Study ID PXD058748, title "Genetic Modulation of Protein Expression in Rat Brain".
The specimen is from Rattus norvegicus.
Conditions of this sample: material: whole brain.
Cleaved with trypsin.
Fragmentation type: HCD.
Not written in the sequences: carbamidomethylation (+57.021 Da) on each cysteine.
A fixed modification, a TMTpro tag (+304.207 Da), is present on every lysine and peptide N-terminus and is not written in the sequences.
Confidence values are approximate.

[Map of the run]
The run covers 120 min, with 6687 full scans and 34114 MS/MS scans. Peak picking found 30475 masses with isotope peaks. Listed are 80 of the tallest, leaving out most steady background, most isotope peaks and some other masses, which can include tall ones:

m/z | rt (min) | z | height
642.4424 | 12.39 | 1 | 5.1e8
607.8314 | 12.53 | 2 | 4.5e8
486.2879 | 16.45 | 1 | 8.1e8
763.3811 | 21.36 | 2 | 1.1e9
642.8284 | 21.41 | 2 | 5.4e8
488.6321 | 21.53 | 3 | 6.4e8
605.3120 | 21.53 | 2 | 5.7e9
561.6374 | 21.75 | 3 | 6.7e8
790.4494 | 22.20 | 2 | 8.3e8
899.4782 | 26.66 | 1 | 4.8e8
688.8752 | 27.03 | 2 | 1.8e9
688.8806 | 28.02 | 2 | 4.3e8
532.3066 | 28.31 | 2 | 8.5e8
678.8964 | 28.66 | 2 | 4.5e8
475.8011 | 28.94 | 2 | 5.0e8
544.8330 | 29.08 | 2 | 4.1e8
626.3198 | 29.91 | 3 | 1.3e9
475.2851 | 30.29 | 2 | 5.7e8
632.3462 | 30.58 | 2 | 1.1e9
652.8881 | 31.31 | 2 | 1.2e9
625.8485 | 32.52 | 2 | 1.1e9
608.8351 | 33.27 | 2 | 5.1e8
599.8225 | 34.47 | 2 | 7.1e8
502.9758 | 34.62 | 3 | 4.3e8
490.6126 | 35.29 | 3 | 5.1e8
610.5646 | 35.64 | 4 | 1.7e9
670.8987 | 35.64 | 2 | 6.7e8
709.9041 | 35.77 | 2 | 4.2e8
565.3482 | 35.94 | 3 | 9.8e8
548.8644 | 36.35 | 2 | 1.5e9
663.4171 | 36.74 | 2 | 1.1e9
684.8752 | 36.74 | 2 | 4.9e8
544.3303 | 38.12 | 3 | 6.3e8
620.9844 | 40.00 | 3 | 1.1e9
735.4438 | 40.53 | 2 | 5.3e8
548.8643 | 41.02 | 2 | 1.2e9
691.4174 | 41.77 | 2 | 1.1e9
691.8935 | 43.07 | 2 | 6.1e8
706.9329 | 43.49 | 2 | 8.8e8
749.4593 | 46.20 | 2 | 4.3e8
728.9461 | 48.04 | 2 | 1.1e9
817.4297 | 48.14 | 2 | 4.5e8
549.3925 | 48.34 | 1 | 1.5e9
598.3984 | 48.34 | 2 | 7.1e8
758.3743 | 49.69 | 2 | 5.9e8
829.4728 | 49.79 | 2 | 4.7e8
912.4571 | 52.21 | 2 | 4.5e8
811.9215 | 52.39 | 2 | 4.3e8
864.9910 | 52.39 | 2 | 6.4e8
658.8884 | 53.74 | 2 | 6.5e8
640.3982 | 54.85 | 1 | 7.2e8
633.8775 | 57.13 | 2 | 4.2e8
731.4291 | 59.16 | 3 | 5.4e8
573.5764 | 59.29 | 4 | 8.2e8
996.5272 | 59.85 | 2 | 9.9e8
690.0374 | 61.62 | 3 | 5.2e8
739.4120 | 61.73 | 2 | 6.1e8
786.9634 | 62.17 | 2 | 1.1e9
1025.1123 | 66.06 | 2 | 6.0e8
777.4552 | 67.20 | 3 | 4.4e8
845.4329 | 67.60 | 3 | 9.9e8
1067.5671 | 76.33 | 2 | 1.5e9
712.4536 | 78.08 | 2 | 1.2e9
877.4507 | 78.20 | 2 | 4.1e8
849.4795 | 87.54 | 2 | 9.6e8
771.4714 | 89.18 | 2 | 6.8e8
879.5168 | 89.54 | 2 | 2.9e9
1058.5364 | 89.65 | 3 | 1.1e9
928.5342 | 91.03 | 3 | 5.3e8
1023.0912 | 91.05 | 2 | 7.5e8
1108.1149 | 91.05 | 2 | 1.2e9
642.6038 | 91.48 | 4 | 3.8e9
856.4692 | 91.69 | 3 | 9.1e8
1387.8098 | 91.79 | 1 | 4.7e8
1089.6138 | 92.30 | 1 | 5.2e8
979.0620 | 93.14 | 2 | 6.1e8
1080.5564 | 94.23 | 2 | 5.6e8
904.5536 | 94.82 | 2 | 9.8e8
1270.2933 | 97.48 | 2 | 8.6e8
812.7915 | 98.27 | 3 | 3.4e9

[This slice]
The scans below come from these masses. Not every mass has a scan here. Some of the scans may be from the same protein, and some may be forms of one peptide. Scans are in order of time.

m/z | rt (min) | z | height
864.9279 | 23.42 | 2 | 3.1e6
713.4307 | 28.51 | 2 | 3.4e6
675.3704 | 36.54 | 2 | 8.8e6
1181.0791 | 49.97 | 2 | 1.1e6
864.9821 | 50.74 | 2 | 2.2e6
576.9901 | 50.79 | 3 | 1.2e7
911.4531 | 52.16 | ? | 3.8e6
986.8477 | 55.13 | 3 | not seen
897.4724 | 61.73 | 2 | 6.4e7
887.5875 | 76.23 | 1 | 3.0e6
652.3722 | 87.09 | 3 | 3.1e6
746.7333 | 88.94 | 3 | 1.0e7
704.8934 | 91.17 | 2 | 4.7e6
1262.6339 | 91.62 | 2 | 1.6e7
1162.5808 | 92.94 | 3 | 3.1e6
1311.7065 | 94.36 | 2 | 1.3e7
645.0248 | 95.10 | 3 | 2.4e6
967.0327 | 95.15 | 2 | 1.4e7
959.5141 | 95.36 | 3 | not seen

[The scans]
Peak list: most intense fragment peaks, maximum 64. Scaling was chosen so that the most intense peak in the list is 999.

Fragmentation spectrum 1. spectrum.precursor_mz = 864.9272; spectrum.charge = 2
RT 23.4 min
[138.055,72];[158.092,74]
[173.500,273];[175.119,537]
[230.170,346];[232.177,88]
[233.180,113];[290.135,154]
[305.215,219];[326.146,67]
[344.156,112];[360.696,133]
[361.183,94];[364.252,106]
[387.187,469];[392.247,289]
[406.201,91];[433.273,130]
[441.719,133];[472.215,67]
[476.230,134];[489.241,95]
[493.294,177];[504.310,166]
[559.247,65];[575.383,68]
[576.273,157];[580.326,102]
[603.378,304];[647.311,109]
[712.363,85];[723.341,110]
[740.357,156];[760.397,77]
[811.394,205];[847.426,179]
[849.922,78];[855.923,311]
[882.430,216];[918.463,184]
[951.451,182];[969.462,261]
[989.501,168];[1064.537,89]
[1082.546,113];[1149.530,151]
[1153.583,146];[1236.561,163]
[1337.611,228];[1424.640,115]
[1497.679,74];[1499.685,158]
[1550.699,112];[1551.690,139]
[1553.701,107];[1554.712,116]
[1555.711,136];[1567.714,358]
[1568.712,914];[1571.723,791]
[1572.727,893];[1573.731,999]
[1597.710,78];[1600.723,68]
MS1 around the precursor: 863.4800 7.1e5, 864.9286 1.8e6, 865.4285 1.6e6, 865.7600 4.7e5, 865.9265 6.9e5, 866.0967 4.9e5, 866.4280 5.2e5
Peaks accounted for:
175.119 y1
361.183 y3
489.241 y4
576.273 y5
647.311 y6
760.397 y7
847.426 y8
918.463 y9
989.501 y10
1149.530 y11
1236.561 y12
1337.611 y13
392.247 b1
493.294 b2
580.326 b3
740.357 b4
811.394 b5
882.430 b6
969.462 b7
1082.546 b8
1153.583 b9
158.092 y1-NH3
344.156 y3-NH3
472.215 y4-NH3
559.247 y5-NH3
951.451 b7-H2O
1064.537 b8-H2O
364.252 a1
712.363 a4
855.923 parent-H2O++
305.215 whole tag
ID: STSCAASLASQGER
ID confidence: 0.99
Other possibilities: none found

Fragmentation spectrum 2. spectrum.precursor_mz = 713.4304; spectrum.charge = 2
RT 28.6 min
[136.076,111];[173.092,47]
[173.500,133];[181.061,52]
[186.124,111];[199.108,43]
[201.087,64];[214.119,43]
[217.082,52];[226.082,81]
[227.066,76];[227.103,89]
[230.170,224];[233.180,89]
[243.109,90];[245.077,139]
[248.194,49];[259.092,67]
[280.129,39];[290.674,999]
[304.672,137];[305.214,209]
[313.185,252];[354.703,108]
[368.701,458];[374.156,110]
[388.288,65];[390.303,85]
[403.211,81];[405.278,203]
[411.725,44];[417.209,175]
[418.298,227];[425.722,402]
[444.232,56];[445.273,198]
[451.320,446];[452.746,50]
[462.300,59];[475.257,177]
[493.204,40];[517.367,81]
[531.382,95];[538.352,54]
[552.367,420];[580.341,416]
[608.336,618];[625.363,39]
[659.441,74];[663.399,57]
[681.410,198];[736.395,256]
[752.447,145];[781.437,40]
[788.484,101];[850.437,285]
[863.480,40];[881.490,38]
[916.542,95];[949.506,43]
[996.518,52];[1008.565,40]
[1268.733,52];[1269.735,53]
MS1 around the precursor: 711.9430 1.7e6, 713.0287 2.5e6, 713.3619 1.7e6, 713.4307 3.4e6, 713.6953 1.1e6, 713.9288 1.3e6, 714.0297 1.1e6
Peaks accounted for:
451.320 y1
538.352 y2
781.437 y4
1008.565 y6
418.298 b1
517.367 b2
390.303 a1
305.214 whole tag
ID: LVQNESK
ID confidence: 0.80
Other possibilities: IQAGAETK, probability 0.15

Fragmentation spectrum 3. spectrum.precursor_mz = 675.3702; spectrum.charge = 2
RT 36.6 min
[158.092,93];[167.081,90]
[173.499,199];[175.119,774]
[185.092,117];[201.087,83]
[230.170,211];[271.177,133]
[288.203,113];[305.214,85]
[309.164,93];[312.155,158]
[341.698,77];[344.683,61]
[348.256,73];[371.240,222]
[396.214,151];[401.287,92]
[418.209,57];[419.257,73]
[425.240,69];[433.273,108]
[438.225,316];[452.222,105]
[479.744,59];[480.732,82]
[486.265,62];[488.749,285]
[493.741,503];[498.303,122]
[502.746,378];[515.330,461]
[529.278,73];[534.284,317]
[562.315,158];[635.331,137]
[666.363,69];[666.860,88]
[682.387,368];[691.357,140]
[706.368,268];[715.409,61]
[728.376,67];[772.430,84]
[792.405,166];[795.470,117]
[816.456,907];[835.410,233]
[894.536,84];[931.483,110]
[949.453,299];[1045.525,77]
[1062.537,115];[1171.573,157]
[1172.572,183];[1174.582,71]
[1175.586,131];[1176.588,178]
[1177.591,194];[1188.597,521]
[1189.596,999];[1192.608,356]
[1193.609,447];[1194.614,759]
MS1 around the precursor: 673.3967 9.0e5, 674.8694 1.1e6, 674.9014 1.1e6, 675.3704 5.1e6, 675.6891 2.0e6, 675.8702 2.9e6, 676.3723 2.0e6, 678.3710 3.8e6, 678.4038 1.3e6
Peaks accounted for:
175.119 y1
288.203 y2
401.287 y3
515.330 y4
715.409 y6
816.456 y7
931.483 y8
419.257 b1
534.284 b2
635.331 b3
706.368 b4
835.410 b5
949.453 b6
1062.537 b7
158.092 y1-NH3
271.177 y2-NH3
498.303 y4-NH3
666.363 parent-H2O++
666.860 parent-NH3++
305.214 whole tag
ID: NDTAENLLR
ID confidence: 0.99
Other possibilities: none found

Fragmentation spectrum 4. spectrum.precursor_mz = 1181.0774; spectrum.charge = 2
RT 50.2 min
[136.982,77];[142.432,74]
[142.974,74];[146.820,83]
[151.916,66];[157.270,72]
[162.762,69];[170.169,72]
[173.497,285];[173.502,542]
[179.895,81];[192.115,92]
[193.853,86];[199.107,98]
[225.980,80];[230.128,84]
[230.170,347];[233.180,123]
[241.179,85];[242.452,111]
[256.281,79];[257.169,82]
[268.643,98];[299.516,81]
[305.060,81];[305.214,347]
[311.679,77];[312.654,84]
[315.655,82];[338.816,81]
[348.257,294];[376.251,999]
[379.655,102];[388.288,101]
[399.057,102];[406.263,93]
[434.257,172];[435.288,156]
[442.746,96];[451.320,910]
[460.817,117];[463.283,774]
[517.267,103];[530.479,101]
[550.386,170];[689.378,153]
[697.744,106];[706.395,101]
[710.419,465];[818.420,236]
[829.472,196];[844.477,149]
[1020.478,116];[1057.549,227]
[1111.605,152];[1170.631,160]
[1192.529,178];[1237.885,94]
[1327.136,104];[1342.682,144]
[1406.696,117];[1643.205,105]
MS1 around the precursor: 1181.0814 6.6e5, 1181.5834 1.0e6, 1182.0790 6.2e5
Peaks accounted for:
451.320 y1
550.386 y2
710.419 y3
376.251 b1
463.283 b2
689.378 b4
818.420 b5
1020.478 b7
1192.529 b9
348.257 a1
435.288 a2
305.214 whole tag
ID: ASPEESDGDLSCVCVK
ID confidence: 0.99
Other possibilities: none found

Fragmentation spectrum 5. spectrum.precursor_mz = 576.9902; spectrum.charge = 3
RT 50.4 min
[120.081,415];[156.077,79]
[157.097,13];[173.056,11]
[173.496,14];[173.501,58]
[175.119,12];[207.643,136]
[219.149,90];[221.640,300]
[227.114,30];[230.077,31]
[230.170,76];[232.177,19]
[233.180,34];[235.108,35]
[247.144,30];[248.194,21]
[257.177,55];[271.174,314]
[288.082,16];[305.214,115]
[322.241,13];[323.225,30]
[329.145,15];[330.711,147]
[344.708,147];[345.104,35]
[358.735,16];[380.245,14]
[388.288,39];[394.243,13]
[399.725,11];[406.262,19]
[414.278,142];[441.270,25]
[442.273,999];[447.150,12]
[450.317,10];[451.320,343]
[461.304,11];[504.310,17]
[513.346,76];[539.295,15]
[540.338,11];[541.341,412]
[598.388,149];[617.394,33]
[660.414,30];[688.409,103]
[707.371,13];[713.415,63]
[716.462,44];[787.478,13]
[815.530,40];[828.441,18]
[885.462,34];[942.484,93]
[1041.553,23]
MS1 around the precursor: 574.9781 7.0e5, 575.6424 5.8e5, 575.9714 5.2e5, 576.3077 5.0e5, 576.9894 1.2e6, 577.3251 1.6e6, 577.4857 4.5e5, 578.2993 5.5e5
Peaks accounted for:
451.320 y1
598.388 y2
713.415 y3
828.441 y4
885.462 y5
942.484 y6
1041.553 y7
442.273 b1
221.640 b1++
541.341 b2
271.174 b2++
688.409 b3
344.708 b3++
787.478 b4
394.243 b4++
414.278 a1
513.346 a2
660.414 a3
157.097 int. VG
173.056 int. GD
219.149 int. VF-CO
230.077 int. GGD
247.144 int. VF
288.082 int. GDD
329.145 int. VGGD
345.104 int. GGDD
120.081 imm F
305.214 whole tag
ID: HVFVGGDDFK
ID confidence: 0.99
Other possibilities: none found

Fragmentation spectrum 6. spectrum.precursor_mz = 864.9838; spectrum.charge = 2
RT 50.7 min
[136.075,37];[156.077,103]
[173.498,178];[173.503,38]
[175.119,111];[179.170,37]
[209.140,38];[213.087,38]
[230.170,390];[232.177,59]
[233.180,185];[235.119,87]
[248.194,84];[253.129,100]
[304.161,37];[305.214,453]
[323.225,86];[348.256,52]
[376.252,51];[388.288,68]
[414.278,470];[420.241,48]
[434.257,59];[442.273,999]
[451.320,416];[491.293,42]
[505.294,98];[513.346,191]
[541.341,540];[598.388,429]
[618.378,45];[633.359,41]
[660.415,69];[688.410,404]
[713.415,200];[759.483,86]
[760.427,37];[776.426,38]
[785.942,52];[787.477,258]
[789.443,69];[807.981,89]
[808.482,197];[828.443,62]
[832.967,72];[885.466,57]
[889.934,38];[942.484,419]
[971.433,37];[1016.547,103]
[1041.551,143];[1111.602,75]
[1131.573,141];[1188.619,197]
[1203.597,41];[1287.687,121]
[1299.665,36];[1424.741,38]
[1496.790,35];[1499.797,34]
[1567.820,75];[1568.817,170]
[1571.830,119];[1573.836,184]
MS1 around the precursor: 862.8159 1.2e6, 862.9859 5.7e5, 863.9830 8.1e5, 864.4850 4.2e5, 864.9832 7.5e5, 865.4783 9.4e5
Same neutral mass as scan 5, at another charge and at about the same time. Recurring here: that scan's b4, y1, y2, y3, y4, y5, y6 and y7.
Peaks accounted for:
451.320 y1
598.388 y2
713.415 y3
828.443 y4
885.466 y5
942.484 y6
1041.551 y7
1188.619 y8
1287.687 y9
442.273 b1
541.341 b2
688.410 b3
787.477 b4
1016.547 b7
1131.573 b8
414.278 a1
513.346 a2
660.415 a3
759.483 a4
305.214 whole tag
ID: HVFVGGDDFK
ID confidence: 0.99
Other possibilities: none found

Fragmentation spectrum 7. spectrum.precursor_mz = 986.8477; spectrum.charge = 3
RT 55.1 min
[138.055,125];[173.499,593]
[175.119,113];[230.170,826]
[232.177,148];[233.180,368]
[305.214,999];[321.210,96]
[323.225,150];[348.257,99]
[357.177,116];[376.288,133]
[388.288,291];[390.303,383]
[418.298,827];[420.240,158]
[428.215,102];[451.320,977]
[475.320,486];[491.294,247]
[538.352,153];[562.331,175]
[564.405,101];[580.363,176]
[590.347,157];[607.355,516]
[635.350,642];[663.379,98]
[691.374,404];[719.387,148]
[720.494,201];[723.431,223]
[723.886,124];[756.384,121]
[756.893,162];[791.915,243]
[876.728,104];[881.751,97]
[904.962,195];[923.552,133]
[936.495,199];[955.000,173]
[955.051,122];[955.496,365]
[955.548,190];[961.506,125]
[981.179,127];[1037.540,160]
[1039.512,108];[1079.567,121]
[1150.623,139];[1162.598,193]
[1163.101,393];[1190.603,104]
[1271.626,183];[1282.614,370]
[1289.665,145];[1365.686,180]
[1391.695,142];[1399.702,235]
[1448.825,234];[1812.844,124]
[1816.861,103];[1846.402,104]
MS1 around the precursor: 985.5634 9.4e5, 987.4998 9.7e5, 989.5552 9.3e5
Peaks accounted for:
451.320 y1
538.352 y2
723.431 y5
1289.665 y10
791.915 y12++
904.962 y14++
961.506 y15++
1162.598 y19++
418.298 b1
475.320 b2
635.350 b3
936.495 b6
1037.540 b7
1150.623 b8
390.303 a1
607.355 a3
981.179 parent-NH3+++
305.214 whole tag
1163.101 y19++ M+1
ID: LGCPGFTLPEHRPNPEEGGASK
ID confidence: 0.99
Other possibilities: none found

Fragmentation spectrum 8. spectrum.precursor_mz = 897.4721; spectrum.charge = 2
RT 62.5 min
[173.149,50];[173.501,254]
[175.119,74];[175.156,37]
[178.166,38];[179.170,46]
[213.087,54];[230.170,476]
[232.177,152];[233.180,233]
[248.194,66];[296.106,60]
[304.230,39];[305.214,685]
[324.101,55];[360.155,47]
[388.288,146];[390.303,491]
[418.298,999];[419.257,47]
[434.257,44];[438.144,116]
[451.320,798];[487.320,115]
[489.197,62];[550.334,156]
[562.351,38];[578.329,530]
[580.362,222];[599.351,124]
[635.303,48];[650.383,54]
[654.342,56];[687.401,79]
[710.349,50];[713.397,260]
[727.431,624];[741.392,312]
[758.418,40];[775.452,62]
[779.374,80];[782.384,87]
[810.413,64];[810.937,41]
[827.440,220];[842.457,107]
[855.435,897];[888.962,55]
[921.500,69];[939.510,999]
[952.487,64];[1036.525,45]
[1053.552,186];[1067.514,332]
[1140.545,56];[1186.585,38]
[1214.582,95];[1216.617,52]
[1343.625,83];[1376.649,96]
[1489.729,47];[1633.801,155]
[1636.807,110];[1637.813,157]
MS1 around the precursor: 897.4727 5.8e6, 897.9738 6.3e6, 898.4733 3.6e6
Peaks accounted for:
451.320 y1
580.362 y2
727.431 y3
842.457 y4
939.510 y5
1053.552 y6
1216.617 y7
1376.649 y8
418.298 b1
578.329 b2
741.392 b3
855.435 b4
952.487 b5
1067.514 b6
1214.582 b7
1343.625 b8
562.351 y2-H2O
921.500 y5-H2O
1036.525 y6-NH3
390.303 a1
550.334 a2
713.397 a3
827.440 a4
1186.585 a7
888.962 parent-NH3++
213.087 int. PD
296.106 int. CY-CO
324.101 int. CY
360.155 int. PDF
438.144 int. CYN
489.197 int. PDFE
305.214 whole tag
ID: LCYNPDFEK
ID confidence: 0.99
Other possibilities: none found

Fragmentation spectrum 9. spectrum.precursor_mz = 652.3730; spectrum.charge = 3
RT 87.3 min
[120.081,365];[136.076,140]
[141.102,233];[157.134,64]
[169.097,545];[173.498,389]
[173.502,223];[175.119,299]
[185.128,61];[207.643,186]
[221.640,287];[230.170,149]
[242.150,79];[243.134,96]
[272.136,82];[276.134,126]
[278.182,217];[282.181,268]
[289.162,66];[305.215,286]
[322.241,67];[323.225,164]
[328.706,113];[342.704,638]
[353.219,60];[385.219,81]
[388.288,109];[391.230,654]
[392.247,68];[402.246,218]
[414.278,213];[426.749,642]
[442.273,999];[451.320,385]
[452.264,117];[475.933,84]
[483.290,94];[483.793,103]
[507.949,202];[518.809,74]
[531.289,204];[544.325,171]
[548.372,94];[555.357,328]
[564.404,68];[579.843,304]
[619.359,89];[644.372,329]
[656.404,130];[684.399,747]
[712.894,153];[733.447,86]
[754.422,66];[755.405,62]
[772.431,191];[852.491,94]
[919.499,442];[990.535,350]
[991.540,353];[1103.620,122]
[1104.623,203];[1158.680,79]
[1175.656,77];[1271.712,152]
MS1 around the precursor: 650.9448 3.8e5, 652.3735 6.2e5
Peaks accounted for:
175.119 y1
289.162 y2
402.246 y3
531.289 y4
644.372 y5
772.431 y6
919.499 y7
990.535 y8
1103.620 y9
1271.712 y11
442.273 b1
221.640 b1++
555.357 b2
278.182 b2++
684.399 b3
342.704 b3++
391.230 b4++
852.491 b5
426.749 b5++
483.290 b6++
518.809 b7++
272.136 y2-NH3
385.219 y3-NH3
754.422 y6-H2O
755.405 y6-NH3
414.278 a1
656.404 a3
141.102 int. PA-CO
157.134 int. AL-CO
169.097 int. PA
185.128 int. AL
242.150 int. QL
243.134 int. LE
276.134 int. FQ
282.181 int. PAL
353.219 int. PALA
120.081 imm F
305.215 whole tag
483.793 b6++ M+1
991.540 y8 M+1
ID: HLEPALAFQLELNR
ID confidence: 0.99
Other possibilities: none found

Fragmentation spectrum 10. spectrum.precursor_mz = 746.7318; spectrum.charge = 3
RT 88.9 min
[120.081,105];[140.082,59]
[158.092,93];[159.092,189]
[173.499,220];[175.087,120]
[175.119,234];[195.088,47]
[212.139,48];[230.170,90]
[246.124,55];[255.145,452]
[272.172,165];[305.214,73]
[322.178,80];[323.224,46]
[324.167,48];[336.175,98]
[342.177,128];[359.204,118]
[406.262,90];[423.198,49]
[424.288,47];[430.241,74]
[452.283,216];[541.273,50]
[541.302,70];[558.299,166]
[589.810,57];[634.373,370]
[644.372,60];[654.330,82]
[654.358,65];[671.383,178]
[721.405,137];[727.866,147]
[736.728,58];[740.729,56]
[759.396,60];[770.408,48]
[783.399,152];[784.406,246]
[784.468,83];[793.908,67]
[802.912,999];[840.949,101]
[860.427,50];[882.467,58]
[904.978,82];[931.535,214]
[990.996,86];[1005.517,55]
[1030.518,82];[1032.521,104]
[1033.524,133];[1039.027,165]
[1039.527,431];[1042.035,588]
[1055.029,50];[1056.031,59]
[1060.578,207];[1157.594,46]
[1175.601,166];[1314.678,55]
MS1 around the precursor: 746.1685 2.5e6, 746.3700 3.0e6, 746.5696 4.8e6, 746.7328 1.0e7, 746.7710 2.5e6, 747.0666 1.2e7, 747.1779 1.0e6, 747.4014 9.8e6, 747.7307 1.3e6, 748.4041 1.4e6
Peaks accounted for:
175.119 y1
272.172 y2
359.204 y3
430.241 y4
558.299 y5
671.383 y6
784.468 y7
931.535 y8
1060.578 y9
1175.601 y10
759.396 y12++
802.912 y13++
860.427 y14++
406.262 b1
634.373 b3
721.405 b4
589.810 b7++
654.330 b8++
727.866 b9++
784.406 b10++
840.949 b11++
904.978 b12++
158.092 y1-NH3
255.145 y2-NH3
342.177 y3-NH3
541.273 y5-NH3
654.358 y6-NH3
1157.594 y10-H2O
1314.678 y11-NH3
793.908 y13-H2O++
740.729 parent-H2O+++
120.081 imm F
159.092 imm W
305.214 whole tag
ID: TLDSWRDEFLIQASPR
ID confidence: 0.99
Other possibilities: none found

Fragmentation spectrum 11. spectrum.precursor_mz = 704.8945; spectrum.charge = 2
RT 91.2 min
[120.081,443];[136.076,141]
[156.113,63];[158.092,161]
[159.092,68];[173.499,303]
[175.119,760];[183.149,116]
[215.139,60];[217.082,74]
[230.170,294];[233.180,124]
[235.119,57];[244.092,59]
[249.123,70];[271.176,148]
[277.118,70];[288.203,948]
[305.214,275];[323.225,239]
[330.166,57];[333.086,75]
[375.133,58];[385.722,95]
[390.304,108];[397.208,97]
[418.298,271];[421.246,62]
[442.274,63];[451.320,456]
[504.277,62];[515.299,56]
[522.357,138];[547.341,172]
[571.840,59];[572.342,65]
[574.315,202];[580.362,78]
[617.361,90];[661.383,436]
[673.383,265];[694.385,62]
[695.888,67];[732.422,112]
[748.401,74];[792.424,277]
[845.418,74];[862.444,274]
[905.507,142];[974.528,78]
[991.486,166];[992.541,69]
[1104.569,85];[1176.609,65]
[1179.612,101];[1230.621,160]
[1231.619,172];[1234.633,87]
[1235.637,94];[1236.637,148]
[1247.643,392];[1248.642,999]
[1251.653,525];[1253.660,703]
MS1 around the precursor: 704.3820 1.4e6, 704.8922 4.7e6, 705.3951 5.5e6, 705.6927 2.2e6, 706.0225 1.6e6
Peaks accounted for:
175.119 y1
288.203 y2
504.277 y4
617.361 y5
748.401 y6
862.444 y7
991.486 y8
418.298 b1
547.341 b2
661.383 b3
792.424 b4
905.507 b5
992.541 b6
158.092 y1-NH3
271.176 y2-NH3
845.418 y7-NH3
974.528 b6-H2O
390.304 a1
695.888 parent-H2O++
330.166 int. LSE
375.133 int. ENM
305.214 whole tag
ID: LENMLSELR
ID confidence: 0.99
Other possibilities: none found

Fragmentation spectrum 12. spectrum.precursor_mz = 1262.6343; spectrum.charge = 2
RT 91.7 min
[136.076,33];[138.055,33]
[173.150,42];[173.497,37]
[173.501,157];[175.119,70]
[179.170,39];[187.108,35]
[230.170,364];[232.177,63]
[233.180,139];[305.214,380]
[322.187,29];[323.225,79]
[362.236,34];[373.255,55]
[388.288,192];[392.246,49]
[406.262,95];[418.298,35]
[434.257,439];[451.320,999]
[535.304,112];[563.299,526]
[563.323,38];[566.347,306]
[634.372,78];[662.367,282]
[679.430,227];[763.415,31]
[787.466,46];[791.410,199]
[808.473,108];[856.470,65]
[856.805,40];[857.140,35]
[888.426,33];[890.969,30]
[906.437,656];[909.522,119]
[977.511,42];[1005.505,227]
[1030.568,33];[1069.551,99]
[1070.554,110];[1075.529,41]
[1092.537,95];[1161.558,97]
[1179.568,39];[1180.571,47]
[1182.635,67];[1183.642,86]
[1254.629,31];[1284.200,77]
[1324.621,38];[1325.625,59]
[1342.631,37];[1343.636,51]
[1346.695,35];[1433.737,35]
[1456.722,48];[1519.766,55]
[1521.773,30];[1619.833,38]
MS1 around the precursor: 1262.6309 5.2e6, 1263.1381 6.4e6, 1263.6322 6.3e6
Peaks accounted for:
451.320 y1
566.347 y2
679.430 y3
808.473 y4
909.522 y5
1069.551 y6
1182.635 y7
1519.766 y10
434.257 b1
563.299 b2
662.367 b3
791.410 b4
906.437 b5
1005.505 b6
1092.537 b7
1179.568 b8
1342.631 b9
888.426 b5-H2O
1161.558 b8-H2O
1324.621 b9-H2O
406.262 a1
535.304 a2
634.372 a3
763.415 a4
977.511 a6
187.108 int. VS
136.076 imm Y
305.214 whole tag
1070.554 y6 M+1
1180.571 b8 M+1
1183.642 y7 M+1
1325.625 b9-H2O M+1
1343.636 b9 M+1
ID: EEVEDVSSYLCTELDK
ID confidence: 0.99
Other possibilities: none found

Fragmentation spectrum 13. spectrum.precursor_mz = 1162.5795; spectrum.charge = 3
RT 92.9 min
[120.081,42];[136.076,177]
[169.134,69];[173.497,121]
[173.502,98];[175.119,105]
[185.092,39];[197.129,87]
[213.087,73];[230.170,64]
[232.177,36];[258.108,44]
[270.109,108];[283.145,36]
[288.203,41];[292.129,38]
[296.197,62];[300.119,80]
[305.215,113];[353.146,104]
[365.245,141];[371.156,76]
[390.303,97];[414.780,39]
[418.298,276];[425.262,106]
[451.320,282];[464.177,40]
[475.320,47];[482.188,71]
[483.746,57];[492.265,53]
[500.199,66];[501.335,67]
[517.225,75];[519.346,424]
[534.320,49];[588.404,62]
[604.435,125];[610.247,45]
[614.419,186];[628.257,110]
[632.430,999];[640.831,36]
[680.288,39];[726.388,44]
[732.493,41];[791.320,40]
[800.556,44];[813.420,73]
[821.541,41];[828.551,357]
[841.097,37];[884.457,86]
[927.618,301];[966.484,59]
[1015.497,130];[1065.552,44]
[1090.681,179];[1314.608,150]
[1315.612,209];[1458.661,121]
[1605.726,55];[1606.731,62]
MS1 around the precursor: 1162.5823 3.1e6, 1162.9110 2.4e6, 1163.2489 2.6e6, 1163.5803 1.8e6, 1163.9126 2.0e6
Peaks accounted for:
175.119 y1
288.203 y2
425.262 y3
726.388 y6
813.420 y7
884.457 y8
1015.497 y9
1314.608 y12
1458.661 y14
1605.726 y15
418.298 b1
519.346 b2
632.430 b3
828.551 b5
927.618 b6
1090.681 b7
501.335 b2-H2O
614.419 b3-H2O
390.303 a1
604.435 a3
800.556 a5
169.134 int. PV-CO
185.092 int. SP
197.129 int. PV
213.087 int. PD
258.108 int. EQ
270.109 int. PDG
292.129 int. QY
296.197 int. PVV
300.119 int. PSD
371.156 int. PDGT
500.199 int. PDGTE
628.257 int. PDGTEQ
120.081 imm F
136.076 imm Y
305.215 whole tag
1315.612 y12 M+1
1606.731 y15 M+1
ID: LTIPVVYPDGTEQYFGSPSDMASTAEHIR
ID confidence: 0.99
Other possibilities: none found

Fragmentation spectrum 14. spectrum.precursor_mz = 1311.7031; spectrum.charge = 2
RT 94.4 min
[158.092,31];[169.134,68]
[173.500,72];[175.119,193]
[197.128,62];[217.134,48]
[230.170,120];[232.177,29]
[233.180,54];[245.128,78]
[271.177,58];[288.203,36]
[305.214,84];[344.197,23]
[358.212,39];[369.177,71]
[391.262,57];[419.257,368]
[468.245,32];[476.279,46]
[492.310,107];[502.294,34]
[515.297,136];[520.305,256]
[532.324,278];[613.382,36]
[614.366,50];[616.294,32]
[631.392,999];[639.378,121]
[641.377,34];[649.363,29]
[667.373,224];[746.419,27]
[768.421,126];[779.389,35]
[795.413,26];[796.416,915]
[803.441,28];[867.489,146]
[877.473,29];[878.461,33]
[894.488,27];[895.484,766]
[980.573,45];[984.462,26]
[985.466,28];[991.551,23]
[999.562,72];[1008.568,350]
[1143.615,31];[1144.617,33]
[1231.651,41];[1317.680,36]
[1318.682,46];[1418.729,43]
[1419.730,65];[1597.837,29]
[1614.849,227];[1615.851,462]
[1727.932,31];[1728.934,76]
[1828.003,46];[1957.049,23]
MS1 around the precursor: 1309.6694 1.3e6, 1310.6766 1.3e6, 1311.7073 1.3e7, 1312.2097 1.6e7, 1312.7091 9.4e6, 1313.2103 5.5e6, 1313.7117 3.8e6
Peaks accounted for:
175.119 y1
288.203 y2
532.324 y4
631.392 y5
746.419 y6
803.441 y7
999.562 y9
1143.615 y11
1317.680 y13
1418.729 y14
1614.849 y16
1727.932 y17
419.257 b1
520.305 b2
667.373 b3
796.416 b4
895.484 b5
1008.568 b6
158.092 y1-NH3
271.177 y2-NH3
515.297 y4-NH3
614.366 y5-NH3
502.294 b2-H2O
649.363 b3-H2O
779.389 b4-NH3
877.473 b5-H2O
878.461 b5-NH3
991.551 b6-NH3
391.262 a1
492.310 a2
639.378 a3
768.421 a4
867.489 a5
980.573 a6
169.134 int. PV-CO
197.128 int. PV
217.134 int. PF-CO
245.128 int. PF
344.197 int. VPF
358.212 int. PFI
369.177 int. PVGD
468.245 int. PVGDV
305.214 whole tag
1144.617 y11 M+1
1318.682 y13 M+1
1419.730 y14 M+1
ID: NTFEVIPVTSSGSPVGDVPFIR
ID confidence: 0.99
Other possibilities: none found

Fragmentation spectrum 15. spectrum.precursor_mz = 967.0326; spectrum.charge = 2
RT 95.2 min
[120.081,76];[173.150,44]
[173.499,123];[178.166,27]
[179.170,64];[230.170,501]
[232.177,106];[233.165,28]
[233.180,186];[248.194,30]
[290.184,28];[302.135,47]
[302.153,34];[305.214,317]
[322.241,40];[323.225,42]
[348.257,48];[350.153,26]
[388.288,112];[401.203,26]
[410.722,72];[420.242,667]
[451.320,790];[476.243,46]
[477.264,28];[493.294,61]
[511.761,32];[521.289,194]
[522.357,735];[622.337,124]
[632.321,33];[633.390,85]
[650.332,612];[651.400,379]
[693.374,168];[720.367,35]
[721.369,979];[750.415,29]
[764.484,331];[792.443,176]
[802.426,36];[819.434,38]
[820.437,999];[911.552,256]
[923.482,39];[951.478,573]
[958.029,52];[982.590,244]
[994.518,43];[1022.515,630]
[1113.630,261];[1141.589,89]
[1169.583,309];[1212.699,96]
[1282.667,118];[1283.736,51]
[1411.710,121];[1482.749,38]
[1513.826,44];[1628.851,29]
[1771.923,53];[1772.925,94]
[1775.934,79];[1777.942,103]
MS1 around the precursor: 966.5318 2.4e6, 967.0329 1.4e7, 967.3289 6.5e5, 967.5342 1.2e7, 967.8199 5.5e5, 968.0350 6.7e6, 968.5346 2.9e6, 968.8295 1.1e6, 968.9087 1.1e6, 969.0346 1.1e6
Peaks accounted for:
451.320 y1
522.357 y2
651.400 y3
764.484 y4
911.552 y5
982.590 y6
1113.630 y7
1212.699 y8
1283.736 y9
1513.826 y11
420.242 b1
521.289 b2
650.332 b3
721.369 b4
820.437 b5
951.478 b6
1022.515 b7
1169.583 b8
1282.667 b9
1411.710 b10
1482.749 b11
633.390 y3-H2O
632.321 b3-H2O
802.426 b5-H2O
493.294 a2
622.337 a3
693.374 a4
792.443 a5
923.482 a6
994.518 a7
1141.589 a8
958.029 parent-H2O++
302.135 int. TEA
302.153 int. AVM
350.153 int. MAF
401.203 int. TEAV
120.081 imm F
305.214 whole tag
ID: DTEAVMAFLEAK
ID confidence: 0.99
Other possibilities: none found

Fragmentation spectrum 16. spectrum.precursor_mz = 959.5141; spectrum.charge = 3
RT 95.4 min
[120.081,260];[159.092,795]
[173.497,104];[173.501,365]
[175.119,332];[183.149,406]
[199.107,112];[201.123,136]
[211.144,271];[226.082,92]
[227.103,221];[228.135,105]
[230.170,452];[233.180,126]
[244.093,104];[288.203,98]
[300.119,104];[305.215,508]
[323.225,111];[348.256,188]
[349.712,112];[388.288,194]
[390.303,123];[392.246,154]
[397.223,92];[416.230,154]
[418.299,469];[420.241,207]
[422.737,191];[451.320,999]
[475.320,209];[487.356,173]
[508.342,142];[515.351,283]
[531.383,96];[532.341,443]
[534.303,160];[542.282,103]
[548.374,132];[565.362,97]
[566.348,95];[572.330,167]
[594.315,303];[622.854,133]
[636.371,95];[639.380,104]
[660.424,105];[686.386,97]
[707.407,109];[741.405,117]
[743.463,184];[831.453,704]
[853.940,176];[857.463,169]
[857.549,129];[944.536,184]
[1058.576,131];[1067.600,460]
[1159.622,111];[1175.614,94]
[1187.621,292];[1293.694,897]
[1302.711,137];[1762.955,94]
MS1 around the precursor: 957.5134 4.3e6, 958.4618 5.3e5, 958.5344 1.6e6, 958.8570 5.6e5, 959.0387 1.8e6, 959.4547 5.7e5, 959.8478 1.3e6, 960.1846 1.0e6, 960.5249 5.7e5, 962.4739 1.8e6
Peaks accounted for:
175.119 y1
288.203 y2
572.330 y4
857.463 y7
1067.600 y9
534.303 y9++
1293.694 y11
418.299 b1
475.320 b2
532.341 b3
831.453 b6
944.536 b7
1058.576 b8
1187.621 b9
390.303 a1
1159.622 a9
183.149 int. PL-CO
199.107 int. EP-CO
211.144 int. PL
226.082 int. NE-H2O
227.103 int. EP
228.135 int. LN
244.093 int. NE
300.119 int. PSD
397.223 int. PLW
120.081 imm F
159.092 imm W
305.215 whole tag
ID: LGGPSDLNEPLWPEPLGVEHFLR
ID confidence: 0.99
Other possibilities: none found

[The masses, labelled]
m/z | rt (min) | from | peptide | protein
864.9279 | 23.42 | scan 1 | STSCAASLASQGER | Cep170
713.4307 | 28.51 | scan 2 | LVQNESK (uncertain) | Cep170, if the peptide is right
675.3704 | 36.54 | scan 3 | NDTAENLLR | Isyna1
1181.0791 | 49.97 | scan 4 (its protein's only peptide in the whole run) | ASPEESDGDLSCVCVK | Pf4 (rests on one peptide)
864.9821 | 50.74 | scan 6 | HVFVGGDDFK | Isyna1
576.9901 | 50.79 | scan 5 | HVFVGGDDFK | Isyna1
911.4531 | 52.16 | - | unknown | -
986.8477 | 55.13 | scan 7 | LGCPGFTLPEHRPNPEEGGASK | Gclc
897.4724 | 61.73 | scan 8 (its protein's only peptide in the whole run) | LCYNPDFEK | Gstm7 (or a close relative) (rests on one peptide)
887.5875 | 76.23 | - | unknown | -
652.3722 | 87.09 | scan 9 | HLEPALAFQLELNR | Acaca
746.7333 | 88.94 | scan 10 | TLDSWRDEFLIQASPR | Rab7a
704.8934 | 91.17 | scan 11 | LENMLSELR | Dst
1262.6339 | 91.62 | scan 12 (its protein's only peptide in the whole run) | EEVEDVSSYLCTELDK | Mapk8ip3 (rests on one peptide)
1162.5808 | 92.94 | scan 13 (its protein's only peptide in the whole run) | LTIPVVYPDGTEQYFGSPSDMASTAEHIR | Sestd1 (rests on one peptide)
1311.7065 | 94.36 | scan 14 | NTFEVIPVTSSGSPVGDVPFIR | Dip2b
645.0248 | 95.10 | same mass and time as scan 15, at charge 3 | DTEAVMAFLEAK | Cep170
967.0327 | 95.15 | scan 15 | DTEAVMAFLEAK | Cep170
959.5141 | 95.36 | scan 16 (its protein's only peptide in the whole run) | LGGPSDLNEPLWPEPLGVEHFLR | Urgcp (rests on one peptide)

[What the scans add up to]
- Scans 1 and 15: 2 peptides of Centrosomal protein 170 (Cep170, A0A0G2K315). These scans cover residues 684-697 and 949-960 of its 1650 residues. Scan 2 may belong here too.
- Scans 3, 5 and 6: 2 peptides of Inositol-3-phosphate synthase 1 (Isyna1, Q6AYK3). These scans cover residues 242-250 and 296-305 of its 557 residues.